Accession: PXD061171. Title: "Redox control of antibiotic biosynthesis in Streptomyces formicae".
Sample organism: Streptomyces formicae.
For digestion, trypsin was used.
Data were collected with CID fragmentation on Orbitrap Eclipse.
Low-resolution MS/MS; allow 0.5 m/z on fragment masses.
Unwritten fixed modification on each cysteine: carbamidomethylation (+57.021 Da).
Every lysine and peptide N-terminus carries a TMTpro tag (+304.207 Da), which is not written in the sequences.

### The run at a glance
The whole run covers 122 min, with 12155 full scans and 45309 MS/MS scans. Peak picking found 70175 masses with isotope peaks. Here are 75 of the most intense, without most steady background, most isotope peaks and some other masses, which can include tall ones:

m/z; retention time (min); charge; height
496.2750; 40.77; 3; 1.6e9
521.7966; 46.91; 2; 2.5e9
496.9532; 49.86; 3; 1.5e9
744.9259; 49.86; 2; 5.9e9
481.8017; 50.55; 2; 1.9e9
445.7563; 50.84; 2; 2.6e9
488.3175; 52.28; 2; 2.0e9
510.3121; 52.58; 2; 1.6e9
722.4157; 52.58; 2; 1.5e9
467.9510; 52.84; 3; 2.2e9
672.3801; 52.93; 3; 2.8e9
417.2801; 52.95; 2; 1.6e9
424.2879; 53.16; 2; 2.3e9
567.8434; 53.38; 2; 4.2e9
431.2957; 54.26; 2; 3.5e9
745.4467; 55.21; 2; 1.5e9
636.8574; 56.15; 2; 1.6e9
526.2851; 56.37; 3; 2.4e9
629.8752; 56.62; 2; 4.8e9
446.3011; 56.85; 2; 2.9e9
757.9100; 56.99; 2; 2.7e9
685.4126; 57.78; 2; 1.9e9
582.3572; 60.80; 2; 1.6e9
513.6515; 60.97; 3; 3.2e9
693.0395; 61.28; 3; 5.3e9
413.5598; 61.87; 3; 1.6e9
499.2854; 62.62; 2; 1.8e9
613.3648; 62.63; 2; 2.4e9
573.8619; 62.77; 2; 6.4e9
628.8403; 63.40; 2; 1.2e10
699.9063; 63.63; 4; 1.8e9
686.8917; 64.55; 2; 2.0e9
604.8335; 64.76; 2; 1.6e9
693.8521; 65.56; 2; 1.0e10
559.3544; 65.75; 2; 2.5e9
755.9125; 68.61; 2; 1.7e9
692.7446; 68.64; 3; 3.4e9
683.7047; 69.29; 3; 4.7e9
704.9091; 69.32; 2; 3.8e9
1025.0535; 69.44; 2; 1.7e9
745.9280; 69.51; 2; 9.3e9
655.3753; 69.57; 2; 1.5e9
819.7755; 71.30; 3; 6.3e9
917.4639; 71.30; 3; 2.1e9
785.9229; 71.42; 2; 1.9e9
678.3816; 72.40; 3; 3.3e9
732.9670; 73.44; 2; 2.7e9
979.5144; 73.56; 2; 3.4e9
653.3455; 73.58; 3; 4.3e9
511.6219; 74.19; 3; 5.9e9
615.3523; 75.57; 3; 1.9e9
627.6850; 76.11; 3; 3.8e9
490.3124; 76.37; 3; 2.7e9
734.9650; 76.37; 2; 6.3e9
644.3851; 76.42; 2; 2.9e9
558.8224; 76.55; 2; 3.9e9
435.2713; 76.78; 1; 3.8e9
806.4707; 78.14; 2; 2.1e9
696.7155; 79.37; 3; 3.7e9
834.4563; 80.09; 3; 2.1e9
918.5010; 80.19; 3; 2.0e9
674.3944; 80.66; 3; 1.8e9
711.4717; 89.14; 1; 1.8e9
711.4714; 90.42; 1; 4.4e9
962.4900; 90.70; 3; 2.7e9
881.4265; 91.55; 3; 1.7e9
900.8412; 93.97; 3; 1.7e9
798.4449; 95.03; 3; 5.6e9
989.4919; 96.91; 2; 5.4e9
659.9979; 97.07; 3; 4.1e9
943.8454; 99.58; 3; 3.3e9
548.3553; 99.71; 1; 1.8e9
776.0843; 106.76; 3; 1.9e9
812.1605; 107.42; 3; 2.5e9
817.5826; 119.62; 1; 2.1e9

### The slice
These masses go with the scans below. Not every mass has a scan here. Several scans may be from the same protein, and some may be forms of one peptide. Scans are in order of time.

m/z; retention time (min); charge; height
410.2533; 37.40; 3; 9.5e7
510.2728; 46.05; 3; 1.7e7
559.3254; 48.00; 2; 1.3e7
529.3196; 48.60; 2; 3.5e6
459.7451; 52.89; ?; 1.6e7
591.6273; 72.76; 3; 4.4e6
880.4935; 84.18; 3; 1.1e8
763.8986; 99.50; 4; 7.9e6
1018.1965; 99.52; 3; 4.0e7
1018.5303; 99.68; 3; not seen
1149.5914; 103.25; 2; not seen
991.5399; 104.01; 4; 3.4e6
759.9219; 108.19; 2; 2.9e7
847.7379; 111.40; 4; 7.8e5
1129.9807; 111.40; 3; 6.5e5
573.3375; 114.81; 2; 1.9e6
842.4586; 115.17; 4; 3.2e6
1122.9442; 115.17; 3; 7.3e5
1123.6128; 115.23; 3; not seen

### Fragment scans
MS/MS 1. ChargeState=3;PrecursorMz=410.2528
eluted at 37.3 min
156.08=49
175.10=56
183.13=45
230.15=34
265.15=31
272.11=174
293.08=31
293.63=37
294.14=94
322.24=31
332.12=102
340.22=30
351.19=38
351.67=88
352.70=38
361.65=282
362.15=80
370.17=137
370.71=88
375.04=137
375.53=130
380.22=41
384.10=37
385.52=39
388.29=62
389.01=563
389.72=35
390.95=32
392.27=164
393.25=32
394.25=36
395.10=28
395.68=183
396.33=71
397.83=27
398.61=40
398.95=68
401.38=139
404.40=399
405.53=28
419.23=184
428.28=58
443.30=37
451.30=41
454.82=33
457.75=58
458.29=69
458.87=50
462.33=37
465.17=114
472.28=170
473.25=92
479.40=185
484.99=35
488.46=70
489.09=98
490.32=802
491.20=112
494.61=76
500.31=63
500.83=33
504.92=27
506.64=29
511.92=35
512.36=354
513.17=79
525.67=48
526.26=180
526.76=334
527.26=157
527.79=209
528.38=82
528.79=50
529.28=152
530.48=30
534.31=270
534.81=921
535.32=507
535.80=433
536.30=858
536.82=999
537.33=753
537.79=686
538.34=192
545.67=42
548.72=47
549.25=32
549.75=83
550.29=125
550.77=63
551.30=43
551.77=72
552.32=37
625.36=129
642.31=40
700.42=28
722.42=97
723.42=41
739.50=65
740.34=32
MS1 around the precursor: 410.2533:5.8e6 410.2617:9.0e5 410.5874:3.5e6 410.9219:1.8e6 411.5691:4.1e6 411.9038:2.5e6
Suggested sequence: NAPLTRPR
Certainty: 99%
From: Chorismate synthase (aroC, A0A291Q388)
Marked peaks: 175.10 y1; 272.11 y2; 428.28 y3; 529.28 y4; 642.31 y5; 739.50 y6; 370.17 y6²⁺; 419.23 b1; 490.32 b2; 700.42 b4; 401.38 b5²⁺; 479.40 b6²⁺; 472.28 b2-H2O; 392.27 b5-H2O²⁺; 404.40 precursor-H2O³⁺; 491.20 b2 M+1; 530.48 y4 M+1; 740.34 y6 M+1

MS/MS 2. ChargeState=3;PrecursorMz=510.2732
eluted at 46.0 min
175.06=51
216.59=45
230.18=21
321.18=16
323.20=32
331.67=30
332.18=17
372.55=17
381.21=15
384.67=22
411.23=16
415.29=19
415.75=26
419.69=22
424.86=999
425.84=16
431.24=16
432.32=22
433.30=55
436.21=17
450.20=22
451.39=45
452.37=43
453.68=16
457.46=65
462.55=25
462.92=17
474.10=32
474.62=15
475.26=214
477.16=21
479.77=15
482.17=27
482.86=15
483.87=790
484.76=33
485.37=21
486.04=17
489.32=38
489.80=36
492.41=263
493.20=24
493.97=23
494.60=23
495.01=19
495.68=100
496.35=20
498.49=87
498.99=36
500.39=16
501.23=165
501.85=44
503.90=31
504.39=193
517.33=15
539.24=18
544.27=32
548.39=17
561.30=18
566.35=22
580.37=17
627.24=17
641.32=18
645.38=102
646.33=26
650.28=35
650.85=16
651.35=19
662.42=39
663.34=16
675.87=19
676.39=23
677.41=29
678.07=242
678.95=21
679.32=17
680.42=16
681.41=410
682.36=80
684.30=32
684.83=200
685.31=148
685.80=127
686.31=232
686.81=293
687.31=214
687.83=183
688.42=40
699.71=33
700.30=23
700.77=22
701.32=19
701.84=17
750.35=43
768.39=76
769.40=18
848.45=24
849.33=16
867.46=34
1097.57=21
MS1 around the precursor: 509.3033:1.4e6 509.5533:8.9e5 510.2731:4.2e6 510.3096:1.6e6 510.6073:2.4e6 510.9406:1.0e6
Suggested sequence: FGGDSVTETRR
Certainty: 99%
From: Chorismate synthase (aroC, A0A291Q388)
Marked peaks: 175.06 y1; 432.32 y3; 662.42 y5; 331.67 y5²⁺; 848.45 y7; 424.86 y7²⁺; 566.35 b3; 681.41 b4; 768.39 b5; 867.46 b6; 1097.57 b8; 678.07 b10²⁺; 544.27 y4-NH3; 645.38 y5-NH3; 504.39 precursor-H2O³⁺; 646.33 y5-NH3 M+1; 663.34 y5 M+1; 682.36 b4 M+1; 769.40 b5 M+1; 849.33 y7 M+1

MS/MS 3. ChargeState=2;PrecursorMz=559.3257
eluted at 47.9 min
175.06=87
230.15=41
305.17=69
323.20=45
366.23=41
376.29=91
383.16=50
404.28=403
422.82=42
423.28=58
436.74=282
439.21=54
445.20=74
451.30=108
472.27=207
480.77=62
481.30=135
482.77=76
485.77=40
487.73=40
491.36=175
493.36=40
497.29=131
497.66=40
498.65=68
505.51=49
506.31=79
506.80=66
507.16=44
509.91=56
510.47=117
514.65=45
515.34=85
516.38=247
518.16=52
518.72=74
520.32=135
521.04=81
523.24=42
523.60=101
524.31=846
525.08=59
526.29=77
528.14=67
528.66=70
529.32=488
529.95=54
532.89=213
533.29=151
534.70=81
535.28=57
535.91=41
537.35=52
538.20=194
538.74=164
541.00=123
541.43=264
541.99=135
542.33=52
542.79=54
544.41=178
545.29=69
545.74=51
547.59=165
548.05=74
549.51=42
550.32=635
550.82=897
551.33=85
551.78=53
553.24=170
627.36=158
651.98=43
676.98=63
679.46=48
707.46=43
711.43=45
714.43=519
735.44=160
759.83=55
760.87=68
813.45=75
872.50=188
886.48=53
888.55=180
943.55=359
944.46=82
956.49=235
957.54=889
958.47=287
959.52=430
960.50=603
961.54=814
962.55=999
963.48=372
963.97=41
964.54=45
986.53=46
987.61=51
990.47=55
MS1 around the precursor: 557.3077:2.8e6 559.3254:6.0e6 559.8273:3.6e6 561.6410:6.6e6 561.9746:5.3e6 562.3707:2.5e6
Suggested sequence: VSPFHAR
Certainty: 98%
From: Dimethylglycine oxidase (KY5_1140, A0A291Q3R3)
Marked peaks: 175.06 y1; 383.16 y3; 627.36 y5; 714.43 y6; 404.28 b1; 491.36 b2; 735.44 b4; 872.50 b5; 436.74 b5²⁺; 943.55 b6; 472.27 b6²⁺; 366.23 y3-NH3; 376.29 a1; 707.46 a4; 550.32 precursor-H2O²⁺; 944.46 b6 M+1

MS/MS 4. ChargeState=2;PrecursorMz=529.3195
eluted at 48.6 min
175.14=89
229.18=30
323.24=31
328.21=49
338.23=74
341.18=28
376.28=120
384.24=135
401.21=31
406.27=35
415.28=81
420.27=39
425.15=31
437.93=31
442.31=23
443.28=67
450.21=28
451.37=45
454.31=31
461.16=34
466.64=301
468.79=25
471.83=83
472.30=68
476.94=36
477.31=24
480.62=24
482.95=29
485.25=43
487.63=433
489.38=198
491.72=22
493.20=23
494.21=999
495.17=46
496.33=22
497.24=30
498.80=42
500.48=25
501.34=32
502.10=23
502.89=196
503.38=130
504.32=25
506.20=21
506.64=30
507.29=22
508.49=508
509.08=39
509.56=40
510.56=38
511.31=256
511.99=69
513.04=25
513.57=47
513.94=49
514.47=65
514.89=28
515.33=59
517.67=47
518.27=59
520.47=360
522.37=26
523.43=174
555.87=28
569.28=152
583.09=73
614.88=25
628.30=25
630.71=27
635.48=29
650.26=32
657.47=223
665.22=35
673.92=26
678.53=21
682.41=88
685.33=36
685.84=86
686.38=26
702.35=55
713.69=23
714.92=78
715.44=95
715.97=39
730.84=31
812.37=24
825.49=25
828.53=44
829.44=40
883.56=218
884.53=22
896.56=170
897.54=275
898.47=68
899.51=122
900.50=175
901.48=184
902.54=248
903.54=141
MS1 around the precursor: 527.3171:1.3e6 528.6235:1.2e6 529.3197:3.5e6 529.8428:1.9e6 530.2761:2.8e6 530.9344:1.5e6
Suggested sequence: ALPAPER
Certainty: 60%
Marked peaks: 175.14 y1; 401.21 y3; 472.30 y4; 569.28 y5; 682.41 y6; 376.28 b1; 489.38 b2; 657.47 b4; 883.56 b6; 384.24 y3-NH3; 454.31 y4-H2O; 520.47 precursor-H2O²⁺; 884.53 b6 M+1

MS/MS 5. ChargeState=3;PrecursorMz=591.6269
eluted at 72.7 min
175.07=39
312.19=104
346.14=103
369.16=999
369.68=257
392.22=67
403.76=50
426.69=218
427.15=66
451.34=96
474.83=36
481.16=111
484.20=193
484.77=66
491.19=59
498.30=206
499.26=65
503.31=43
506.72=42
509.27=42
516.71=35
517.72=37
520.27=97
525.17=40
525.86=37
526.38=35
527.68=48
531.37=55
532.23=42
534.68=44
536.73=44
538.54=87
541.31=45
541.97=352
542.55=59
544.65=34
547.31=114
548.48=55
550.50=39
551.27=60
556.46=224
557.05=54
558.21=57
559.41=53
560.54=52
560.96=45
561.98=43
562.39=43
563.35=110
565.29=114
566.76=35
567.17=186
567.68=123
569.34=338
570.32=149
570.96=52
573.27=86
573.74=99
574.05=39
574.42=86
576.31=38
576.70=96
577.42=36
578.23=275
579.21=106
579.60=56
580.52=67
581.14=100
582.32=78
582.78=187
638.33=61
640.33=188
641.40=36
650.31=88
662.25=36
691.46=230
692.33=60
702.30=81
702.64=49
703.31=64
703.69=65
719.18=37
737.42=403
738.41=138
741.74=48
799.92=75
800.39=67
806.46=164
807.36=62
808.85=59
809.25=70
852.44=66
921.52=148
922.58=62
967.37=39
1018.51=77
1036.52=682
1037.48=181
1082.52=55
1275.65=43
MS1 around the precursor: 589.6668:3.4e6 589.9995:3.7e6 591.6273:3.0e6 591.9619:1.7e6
Suggested sequence: SWLDDDPAAWHR
Certainty: 99%
From: Transcriptional regulator, TetR family (KY5_0918c, A0A291Q365)
Marked peaks: 175.07 y1; 312.19 y2; 498.30 y3; 569.34 y4; 640.33 y5; 737.42 y6; 369.16 y6²⁺; 852.44 y7; 426.69 y7²⁺; 484.20 y8²⁺; 1082.52 y9; 541.97 y9²⁺; 392.22 b1; 578.23 b2; 806.46 b4; 921.52 b5; 1036.52 b6; 567.17 b7²⁺; 1275.65 b9; 638.33 b9²⁺; 799.92 b11²⁺; 551.27 y4-H2O; 1018.51 b6-H2O; 691.46 b3 or y11²⁺; 499.26 y3 M+1; 570.32 y4 M+1; 579.21 b2 M+1; 641.40 y5 M+1; 738.41 y6 M+1; 807.36 b4 M+1; 922.58 b5 M+1; 1037.48 b6 M+1

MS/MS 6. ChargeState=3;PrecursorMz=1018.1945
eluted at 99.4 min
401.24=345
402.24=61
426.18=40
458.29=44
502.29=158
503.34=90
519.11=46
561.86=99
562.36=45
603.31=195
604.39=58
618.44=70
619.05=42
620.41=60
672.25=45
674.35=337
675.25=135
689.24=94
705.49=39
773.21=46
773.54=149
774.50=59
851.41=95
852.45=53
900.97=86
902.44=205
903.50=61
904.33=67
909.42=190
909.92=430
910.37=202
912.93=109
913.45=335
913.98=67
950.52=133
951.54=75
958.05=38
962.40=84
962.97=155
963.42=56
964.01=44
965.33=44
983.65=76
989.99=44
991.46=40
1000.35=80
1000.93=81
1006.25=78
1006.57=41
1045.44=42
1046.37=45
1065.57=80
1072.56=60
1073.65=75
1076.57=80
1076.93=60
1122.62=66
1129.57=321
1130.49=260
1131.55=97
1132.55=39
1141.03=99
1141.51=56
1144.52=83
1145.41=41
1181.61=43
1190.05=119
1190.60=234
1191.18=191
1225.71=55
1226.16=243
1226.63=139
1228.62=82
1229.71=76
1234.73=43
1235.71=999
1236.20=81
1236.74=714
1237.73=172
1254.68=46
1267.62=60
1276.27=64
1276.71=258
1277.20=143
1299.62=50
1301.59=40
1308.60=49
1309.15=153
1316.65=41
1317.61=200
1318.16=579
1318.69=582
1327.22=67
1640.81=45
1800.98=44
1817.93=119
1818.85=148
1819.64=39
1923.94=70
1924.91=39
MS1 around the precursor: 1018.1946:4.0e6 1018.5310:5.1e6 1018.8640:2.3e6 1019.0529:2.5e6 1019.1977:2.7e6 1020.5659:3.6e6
Suggested sequence: FASLQVDGLPCFNAVGGLEVATTPER
Certainty: 99%
From: Dimethylglycine oxidase (KY5_1140, A0A291Q3R3)
Marked peaks: 401.24 y3; 502.29 y4; 603.31 y5; 674.35 y6; 773.54 y7; 902.44 y8; 1072.56 y10; 1129.57 y11; 1228.62 y12; 1299.62 y13; 1817.93 y17; 909.92 y17²⁺; 851.41 b5; 950.52 b6; 1065.57 b7; 1122.62 b8; 561.86 b8²⁺; 1235.71 b9; 913.45 b14²⁺; 1923.94 b15; 962.97 b15²⁺; 1141.03 b19²⁺; 1190.60 b20²⁺; 1225.71 b21²⁺; 1276.27 b22²⁺; 705.49 b4-H2O; 1318.16 b23-H2O²⁺; 402.24 y3 M+1; 604.39 y5 M+1; 675.25 y6 M+1; 774.50 y7 M+1; 852.45 b5 M+1; 903.50 y8 M+1; 951.54 b6 M+1; 1130.49 y11 M+1; 1229.71 y12 M+1; 1818.85 y17 M+1; 1924.91 b15 M+1

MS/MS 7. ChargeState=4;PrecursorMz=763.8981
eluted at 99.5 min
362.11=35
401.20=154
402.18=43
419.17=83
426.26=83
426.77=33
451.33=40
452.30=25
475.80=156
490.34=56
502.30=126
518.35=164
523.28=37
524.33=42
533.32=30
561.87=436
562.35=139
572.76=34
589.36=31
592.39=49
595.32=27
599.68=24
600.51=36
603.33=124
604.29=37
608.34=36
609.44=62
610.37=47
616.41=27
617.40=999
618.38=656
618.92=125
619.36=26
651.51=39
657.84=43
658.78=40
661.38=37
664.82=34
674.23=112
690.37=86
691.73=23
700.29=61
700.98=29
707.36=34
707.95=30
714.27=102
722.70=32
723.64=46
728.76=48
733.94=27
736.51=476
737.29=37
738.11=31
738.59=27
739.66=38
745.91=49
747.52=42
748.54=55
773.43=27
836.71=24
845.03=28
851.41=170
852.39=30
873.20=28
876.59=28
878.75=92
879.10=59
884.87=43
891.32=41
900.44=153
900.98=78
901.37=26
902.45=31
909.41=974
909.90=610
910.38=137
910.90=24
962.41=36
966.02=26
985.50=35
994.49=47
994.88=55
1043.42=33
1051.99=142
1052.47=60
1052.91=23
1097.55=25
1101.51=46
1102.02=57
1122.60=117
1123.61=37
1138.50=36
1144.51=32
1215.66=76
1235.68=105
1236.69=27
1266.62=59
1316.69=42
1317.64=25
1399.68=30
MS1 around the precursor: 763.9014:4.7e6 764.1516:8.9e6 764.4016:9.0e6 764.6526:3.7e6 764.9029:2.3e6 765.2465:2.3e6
The same neutral mass as scan 6, at another charge and at about the same time. Shared peaks include scan 6's b8²⁺, b9, y3, y4, y5, y6, y7 and y8.
Suggested sequence: FASLQVDGLPCFNAVGGLEVATTPER
Certainty: 99%
From: Dimethylglycine oxidase (KY5_1140, A0A291Q3R3)
Marked peaks: 401.20 y3; 502.30 y4; 603.33 y5; 674.23 y6; 773.43 y7; 902.45 y8; 707.36 y14²⁺; 909.41 y17²⁺; 966.02 y18²⁺; 994.49 y19²⁺; 1051.99 y20²⁺; 1101.51 y21²⁺; 523.28 b2; 851.41 b5; 426.26 b5²⁺; 475.80 b6²⁺; 1122.60 b8; 561.87 b8²⁺; 1235.68 b9; 900.44 y17-H2O²⁺; 402.18 y3 M+1; 604.29 y5 M+1; 852.39 b5 M+1; 1123.61 b8 M+1; 1236.69 b9 M+1

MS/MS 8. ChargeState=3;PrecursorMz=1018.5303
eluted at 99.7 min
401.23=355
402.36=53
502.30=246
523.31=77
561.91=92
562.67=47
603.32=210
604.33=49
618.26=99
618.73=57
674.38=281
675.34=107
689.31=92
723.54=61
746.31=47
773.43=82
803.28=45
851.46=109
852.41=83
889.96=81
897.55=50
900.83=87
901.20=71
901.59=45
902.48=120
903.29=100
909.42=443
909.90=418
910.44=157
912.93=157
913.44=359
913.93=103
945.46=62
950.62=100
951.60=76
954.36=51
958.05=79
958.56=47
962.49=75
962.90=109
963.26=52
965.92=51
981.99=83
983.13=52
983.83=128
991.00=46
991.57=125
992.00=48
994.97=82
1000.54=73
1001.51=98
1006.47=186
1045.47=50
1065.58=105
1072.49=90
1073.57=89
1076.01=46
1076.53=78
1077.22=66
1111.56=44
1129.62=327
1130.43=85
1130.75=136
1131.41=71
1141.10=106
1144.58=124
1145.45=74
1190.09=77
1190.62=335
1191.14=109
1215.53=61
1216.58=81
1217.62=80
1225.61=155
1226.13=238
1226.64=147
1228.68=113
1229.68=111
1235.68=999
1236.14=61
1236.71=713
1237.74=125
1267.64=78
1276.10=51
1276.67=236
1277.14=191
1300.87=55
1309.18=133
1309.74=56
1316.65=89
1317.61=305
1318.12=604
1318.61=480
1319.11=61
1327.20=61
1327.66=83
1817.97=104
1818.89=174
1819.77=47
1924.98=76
Suggested sequence: FASLQVDGLPCFNAVGGLEVATTPER via the M+1 peak
Certainty: 55%
Could also be: FASLQVDGLPCFN(deam)AVGGLEVATTPER (prob. 45%)
Deamidation and a 13C precursor both add about 1 Da.
From: Dimethylglycine oxidase (KY5_1140, A0A291Q3R3)
Marked peaks (top candidate): 401.23 y3; 502.30 y4; 603.32 y5; 674.38 y6; 773.43 y7; 902.48 y8; 1072.49 y10; 1129.62 y11; 1228.68 y12; 1817.97 y17; 909.42 y17²⁺; 965.92 y18²⁺; 994.97 y19²⁺; 523.31 b2; 723.54 b4; 851.46 b5; 950.62 b6; 1065.58 b7; 561.91 b8²⁺; 1235.68 b9; 913.44 b14²⁺; 962.90 b15²⁺; 991.00 b16²⁺; 1076.01 b18²⁺; 1190.62 b20²⁺; 1226.13 b21²⁺; 1276.10 b22²⁺; 1111.56 y11-H2O; 981.99 b16-H2O²⁺; 1216.58 b21-H2O²⁺; 1317.61 b23-H2O²⁺; 402.36 y3 M+1; 604.33 y5 M+1; 675.34 y6 M+1; 951.60 b6 M+1; 1130.43 y11 M+1

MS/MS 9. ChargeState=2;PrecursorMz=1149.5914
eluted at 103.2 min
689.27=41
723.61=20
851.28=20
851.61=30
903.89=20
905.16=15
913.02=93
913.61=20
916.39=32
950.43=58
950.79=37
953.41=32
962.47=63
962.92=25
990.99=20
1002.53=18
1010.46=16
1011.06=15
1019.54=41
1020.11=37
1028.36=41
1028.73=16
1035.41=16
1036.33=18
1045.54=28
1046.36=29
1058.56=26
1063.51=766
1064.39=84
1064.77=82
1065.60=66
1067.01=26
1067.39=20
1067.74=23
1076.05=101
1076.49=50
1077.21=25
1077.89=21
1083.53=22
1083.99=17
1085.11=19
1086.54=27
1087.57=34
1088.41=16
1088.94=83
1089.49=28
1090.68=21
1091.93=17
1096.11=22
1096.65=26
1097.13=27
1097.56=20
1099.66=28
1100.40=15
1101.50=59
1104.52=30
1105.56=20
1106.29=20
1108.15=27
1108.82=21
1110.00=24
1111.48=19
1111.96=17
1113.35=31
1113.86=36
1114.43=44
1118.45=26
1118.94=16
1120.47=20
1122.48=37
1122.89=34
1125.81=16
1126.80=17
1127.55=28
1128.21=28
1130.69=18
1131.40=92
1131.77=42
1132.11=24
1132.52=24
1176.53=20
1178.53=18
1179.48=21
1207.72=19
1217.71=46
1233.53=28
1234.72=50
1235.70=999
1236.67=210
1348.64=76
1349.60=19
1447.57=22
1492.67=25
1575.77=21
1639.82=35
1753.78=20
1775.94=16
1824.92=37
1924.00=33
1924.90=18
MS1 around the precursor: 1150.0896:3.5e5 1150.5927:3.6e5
Relative to scan 6, this peptide measures about 754.39 Da lighter. Shared peaks include that scan's b5, b7, b9 and b15. Moved by the same mass: scan 6's y17 to 1063.51 (y10 here).
Suggested sequence: FASLQVDGLPCFNAVGGLE
Certainty: 99%
From: Dimethylglycine oxidase (KY5_1140, A0A291Q3R3)
Marked peaks: 1063.51 y10; 1233.53 y12; 1348.64 y13; 1575.77 y15; 851.61 b5; 1065.60 b7; 1235.70 b9; 1639.82 b12; 1824.92 b14; 1924.00 b15; 1045.54 y10-H2O; 1104.52 b8-H2O; 1217.71 b9-H2O; 1064.39 y10 M+1; 1236.67 b9 M+1; 1349.60 y13 M+1; 1924.90 b15 M+1

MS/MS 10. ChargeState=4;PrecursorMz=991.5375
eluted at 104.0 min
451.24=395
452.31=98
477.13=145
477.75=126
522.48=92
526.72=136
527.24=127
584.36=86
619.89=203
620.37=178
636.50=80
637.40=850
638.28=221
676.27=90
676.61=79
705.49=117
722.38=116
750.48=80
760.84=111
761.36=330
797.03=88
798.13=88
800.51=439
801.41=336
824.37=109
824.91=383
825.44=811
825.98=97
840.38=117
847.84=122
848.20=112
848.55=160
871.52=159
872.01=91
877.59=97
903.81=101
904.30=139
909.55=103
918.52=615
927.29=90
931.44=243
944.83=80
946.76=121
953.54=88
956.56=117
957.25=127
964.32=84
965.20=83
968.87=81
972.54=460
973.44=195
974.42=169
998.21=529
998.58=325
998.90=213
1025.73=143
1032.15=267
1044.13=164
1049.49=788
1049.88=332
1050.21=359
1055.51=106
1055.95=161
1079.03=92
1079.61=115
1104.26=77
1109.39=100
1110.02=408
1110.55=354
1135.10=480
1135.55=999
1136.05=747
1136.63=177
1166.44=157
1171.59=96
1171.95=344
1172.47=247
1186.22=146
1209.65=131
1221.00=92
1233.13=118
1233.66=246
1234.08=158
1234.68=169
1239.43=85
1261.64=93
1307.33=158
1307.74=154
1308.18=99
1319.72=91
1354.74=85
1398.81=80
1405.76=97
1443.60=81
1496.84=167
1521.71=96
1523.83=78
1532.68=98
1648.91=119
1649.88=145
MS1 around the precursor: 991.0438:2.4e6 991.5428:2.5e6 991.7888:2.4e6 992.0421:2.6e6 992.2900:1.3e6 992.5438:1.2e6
Suggested sequence: TASFEIVDALGDAPDIHVLPVGNAGNITAYWK
Certainty: 99%
From: Threonine synthase (KY5_5473, A0A291QFK9)
Marked peaks: 451.24 y1; 637.40 y2; 800.51 y3; 871.52 y4; 972.54 y5; 848.20 y13²⁺; 1221.00 y20²⁺; 1398.81 y24²⁺; 840.38 b5; 953.54 b6; 1523.83 b12; 1135.55 b19²⁺; 1233.13 b21²⁺; 1261.64 b22²⁺; 452.31 y1 M+1; 638.28 y2 M+1; 973.44 y5 M+1

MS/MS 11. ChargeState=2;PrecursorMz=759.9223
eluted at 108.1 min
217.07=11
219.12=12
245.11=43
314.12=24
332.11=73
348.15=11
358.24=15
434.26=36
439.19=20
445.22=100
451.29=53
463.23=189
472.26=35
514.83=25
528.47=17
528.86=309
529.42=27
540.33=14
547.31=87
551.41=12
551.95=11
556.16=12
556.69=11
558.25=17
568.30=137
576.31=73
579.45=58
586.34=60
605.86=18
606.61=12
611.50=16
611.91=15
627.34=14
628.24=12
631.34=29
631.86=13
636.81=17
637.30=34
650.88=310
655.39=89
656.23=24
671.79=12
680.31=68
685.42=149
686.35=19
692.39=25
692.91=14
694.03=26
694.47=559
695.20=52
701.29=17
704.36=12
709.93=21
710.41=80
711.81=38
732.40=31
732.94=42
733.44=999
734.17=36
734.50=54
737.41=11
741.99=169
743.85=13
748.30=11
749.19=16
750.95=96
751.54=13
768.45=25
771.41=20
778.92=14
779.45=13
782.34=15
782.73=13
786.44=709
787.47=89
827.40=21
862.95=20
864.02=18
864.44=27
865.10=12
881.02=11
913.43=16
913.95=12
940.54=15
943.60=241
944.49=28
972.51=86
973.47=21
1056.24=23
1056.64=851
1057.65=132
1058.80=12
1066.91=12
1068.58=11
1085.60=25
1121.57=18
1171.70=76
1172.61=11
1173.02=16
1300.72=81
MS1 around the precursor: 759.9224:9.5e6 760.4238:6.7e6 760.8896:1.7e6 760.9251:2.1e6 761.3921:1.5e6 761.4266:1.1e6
Suggested sequence: ELWPLIDESL
Certainty: 99%
From: Dimethylglycine oxidase (KY5_1140, A0A291Q3R3)
Marked peaks: 463.23 y4; 576.31 y5; 786.44 y7; 972.51 y8; 1085.60 y9; 434.26 b1; 547.31 b2; 733.44 b3; 943.60 b5; 1056.64 b6; 1171.70 b7; 1300.72 b8; 445.22 y4-H2O; 768.45 y7-H2O; 529.42 b2-H2O; 750.95 precursor-H2O²⁺; 787.47 y7 M+1; 944.49 b5 M+1; 973.47 y8 M+1; 1057.65 b6 M+1; 1172.61 b7 M+1

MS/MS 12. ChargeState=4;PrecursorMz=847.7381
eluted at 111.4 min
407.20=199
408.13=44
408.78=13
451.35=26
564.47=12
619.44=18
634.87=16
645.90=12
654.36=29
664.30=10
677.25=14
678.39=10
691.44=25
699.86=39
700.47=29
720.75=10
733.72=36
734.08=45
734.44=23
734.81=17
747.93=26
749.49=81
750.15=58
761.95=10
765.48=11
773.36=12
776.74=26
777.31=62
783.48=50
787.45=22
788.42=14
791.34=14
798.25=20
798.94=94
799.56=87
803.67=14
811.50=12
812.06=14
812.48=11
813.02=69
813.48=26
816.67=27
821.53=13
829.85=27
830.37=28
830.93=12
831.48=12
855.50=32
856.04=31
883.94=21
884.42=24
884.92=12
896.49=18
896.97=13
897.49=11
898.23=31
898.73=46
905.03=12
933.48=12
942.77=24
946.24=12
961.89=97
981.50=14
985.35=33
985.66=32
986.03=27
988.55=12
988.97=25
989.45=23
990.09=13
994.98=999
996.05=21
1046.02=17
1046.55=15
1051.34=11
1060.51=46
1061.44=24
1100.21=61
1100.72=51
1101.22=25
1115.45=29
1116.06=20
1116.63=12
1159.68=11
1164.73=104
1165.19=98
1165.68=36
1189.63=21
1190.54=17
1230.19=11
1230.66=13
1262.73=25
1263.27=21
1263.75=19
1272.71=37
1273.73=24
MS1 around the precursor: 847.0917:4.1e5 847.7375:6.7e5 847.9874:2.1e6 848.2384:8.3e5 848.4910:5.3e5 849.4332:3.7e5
Suggested sequence: LTALLLDDPAAVVLGKEPVSVDGVPAGY
Certainty: 90%
From: Dimethylglycine oxidase (KY5_1140, A0A291Q3R3)
Marked peaks: 407.20 y4; 777.31 y8; 1060.51 y11; 1189.63 y12; 816.67 b5; 749.49 b12²⁺; 798.94 b13²⁺; 1100.21 b16²⁺; 1164.73 b17²⁺; 1262.73 b19²⁺; 408.13 y4 M+1; 1061.44 y11 M+1; 1190.54 y12 M+1

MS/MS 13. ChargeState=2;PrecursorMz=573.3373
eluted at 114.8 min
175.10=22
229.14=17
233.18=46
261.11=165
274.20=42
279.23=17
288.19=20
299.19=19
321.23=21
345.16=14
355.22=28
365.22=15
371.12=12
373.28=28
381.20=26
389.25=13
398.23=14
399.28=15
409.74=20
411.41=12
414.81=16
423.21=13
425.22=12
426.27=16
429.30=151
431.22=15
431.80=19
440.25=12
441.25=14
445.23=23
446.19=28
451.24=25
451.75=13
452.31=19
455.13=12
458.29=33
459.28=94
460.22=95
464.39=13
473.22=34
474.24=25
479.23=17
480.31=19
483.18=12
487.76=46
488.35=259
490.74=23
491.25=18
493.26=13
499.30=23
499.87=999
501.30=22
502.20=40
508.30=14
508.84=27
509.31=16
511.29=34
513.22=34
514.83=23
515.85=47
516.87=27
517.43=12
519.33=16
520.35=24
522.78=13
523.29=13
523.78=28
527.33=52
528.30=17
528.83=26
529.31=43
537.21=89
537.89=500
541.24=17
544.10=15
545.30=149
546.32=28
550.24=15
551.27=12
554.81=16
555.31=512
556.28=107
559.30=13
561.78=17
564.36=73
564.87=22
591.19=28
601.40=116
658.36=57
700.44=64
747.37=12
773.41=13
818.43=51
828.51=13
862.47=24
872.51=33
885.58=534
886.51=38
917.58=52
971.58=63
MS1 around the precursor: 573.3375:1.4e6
Suggested sequence: none found

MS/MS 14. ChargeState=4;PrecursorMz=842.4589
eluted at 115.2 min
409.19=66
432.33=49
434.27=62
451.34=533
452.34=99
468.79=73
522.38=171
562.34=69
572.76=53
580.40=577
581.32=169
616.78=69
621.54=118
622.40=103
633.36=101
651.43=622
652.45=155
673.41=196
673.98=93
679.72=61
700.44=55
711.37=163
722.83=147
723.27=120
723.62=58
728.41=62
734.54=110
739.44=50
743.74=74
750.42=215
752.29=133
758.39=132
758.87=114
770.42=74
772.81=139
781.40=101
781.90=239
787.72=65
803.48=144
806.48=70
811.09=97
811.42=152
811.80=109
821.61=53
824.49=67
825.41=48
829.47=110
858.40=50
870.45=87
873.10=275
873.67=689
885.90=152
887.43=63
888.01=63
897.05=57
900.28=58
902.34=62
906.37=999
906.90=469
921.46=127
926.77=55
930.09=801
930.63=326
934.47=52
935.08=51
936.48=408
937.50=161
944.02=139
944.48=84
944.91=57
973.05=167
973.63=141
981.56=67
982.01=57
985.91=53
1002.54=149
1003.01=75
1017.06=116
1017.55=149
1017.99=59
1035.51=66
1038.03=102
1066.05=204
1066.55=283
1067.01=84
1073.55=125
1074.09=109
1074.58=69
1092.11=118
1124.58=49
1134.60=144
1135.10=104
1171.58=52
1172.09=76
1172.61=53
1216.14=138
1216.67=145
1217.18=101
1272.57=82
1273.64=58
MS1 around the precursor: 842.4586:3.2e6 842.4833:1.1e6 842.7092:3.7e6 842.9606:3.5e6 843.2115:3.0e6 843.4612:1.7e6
Suggested sequence: SDVCAVPAAGIVAEAM(ox)VALTLADAVAEK
Certainty: 90%
From: Chorismate synthase (aroC, A0A291Q388)
Marked peaks: 451.34 y1; 580.40 y2; 651.43 y3; 750.42 y4; 821.61 y5; 981.56 b17²⁺; 1017.06 b18²⁺; 1073.55 b19²⁺; 434.27 y1-NH3; 562.34 y2-H2O; 633.36 y3-H2O; 803.48 y5-H2O; 936.48 b6 or y6; 1216.14 y22²⁺ or b22²⁺; 452.34 y1 M+1; 581.32 y2 M+1; 652.45 y3 M+1

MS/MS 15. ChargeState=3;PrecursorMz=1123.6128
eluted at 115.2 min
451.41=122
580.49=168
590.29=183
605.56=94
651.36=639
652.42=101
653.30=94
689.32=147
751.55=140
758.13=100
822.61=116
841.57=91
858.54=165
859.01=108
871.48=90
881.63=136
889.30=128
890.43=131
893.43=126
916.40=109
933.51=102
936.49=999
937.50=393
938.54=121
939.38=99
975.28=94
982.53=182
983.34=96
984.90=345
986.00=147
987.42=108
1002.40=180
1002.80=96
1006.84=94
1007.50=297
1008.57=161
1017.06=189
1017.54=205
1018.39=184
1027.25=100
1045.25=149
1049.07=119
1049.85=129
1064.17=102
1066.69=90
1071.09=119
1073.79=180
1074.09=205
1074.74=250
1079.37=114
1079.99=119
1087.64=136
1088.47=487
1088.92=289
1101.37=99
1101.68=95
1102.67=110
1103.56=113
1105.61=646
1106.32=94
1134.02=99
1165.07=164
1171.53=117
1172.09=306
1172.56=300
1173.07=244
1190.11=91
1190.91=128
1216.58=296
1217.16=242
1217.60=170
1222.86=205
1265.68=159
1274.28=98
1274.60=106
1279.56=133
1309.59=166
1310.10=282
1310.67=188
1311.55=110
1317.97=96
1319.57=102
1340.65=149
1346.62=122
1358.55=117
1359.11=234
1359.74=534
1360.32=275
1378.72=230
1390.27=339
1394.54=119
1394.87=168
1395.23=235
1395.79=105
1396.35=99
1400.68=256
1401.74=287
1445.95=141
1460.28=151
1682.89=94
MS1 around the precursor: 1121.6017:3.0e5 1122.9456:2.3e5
Suggested sequence: SDVCAVPAAGIVAEAM(ox)VALTLADAVAEK via the M+2 peak
Certainty: 60%
From: Chorismate synthase (aroC, A0A291Q388), if the peptide is right
Marked peaks: 451.41 y1; 580.49 y2; 651.36 y3; 1007.50 y7; 1265.68 y23²⁺; 858.54 b15²⁺; 1017.06 b18²⁺; 1073.79 b19²⁺; 1394.54 b26²⁺; 1103.56 y8-NH3; 936.49 y6 or b6; 1216.58 y22²⁺ or b22²⁺; 652.42 y3 M+1; 1008.57 y7 M+1

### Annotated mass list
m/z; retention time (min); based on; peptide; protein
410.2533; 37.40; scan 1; NAPLTRPR; aroC
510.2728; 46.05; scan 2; FGGDSVTETRR; aroC
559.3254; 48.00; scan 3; VSPFHAR; Dimethylglycine oxidase (A0A291Q3R3)
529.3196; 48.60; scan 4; ALPAPER (uncertain); -
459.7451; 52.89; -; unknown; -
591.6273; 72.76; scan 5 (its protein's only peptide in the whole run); SWLDDDPAAWHR; Transcriptional regulator, TetR family (A0A291Q365) (rests on one peptide)
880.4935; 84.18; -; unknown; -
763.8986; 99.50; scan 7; FASLQVDGLPCFNAVGGLEVATTPER; Dimethylglycine oxidase (A0A291Q3R3)
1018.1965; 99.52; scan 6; FASLQVDGLPCFNAVGGLEVATTPER; Dimethylglycine oxidase (A0A291Q3R3)
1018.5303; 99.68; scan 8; FASLQVDGLPCFNAVGGLEVATTPER via the M+1 peak (uncertain); Dimethylglycine oxidase (A0A291Q3R3)
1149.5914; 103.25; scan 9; FASLQVDGLPCFNAVGGLE; Dimethylglycine oxidase (A0A291Q3R3)
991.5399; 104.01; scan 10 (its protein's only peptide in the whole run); TASFEIVDALGDAPDIHVLPVGNAGNITAYWK; Threonine synthase (A0A291QFK9) (rests on one peptide)
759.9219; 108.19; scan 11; ELWPLIDESL; Dimethylglycine oxidase (A0A291Q3R3)
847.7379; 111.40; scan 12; LTALLLDDPAAVVLGKEPVSVDGVPAGY; Dimethylglycine oxidase (A0A291Q3R3)
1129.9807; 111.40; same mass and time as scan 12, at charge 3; LTALLLDDPAAVVLGKEPVSVDGVPAGY; Dimethylglycine oxidase (A0A291Q3R3)
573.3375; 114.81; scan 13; unknown; -
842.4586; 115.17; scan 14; SDVCAVPAAGIVAEAM(ox)VALTLADAVAEK; aroC
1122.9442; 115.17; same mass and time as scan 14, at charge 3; SDVCAVPAAGIVAEAM(ox)VALTLADAVAEK; aroC
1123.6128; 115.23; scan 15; SDVCAVPAAGIVAEAM(ox)VALTLADAVAEK via the M+2 peak (uncertain); aroC, if the peptide is right

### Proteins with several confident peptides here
- Scans 1, 2 and 14: 3 peptides of Chorismate synthase (aroC, A0A291Q388). These scans cover residues 110-117 and 347-385 of its 397 residues. Scan 15 may belong here too.
- Scans 3, 6, 7, 8, 9, 11 and 12: 5 peptides of Dimethylglycine oxidase (KY5_1140, A0A291Q3R3). These scans cover residues 76-101, 130-139, 435-441 and 734-761 of its 817 residues.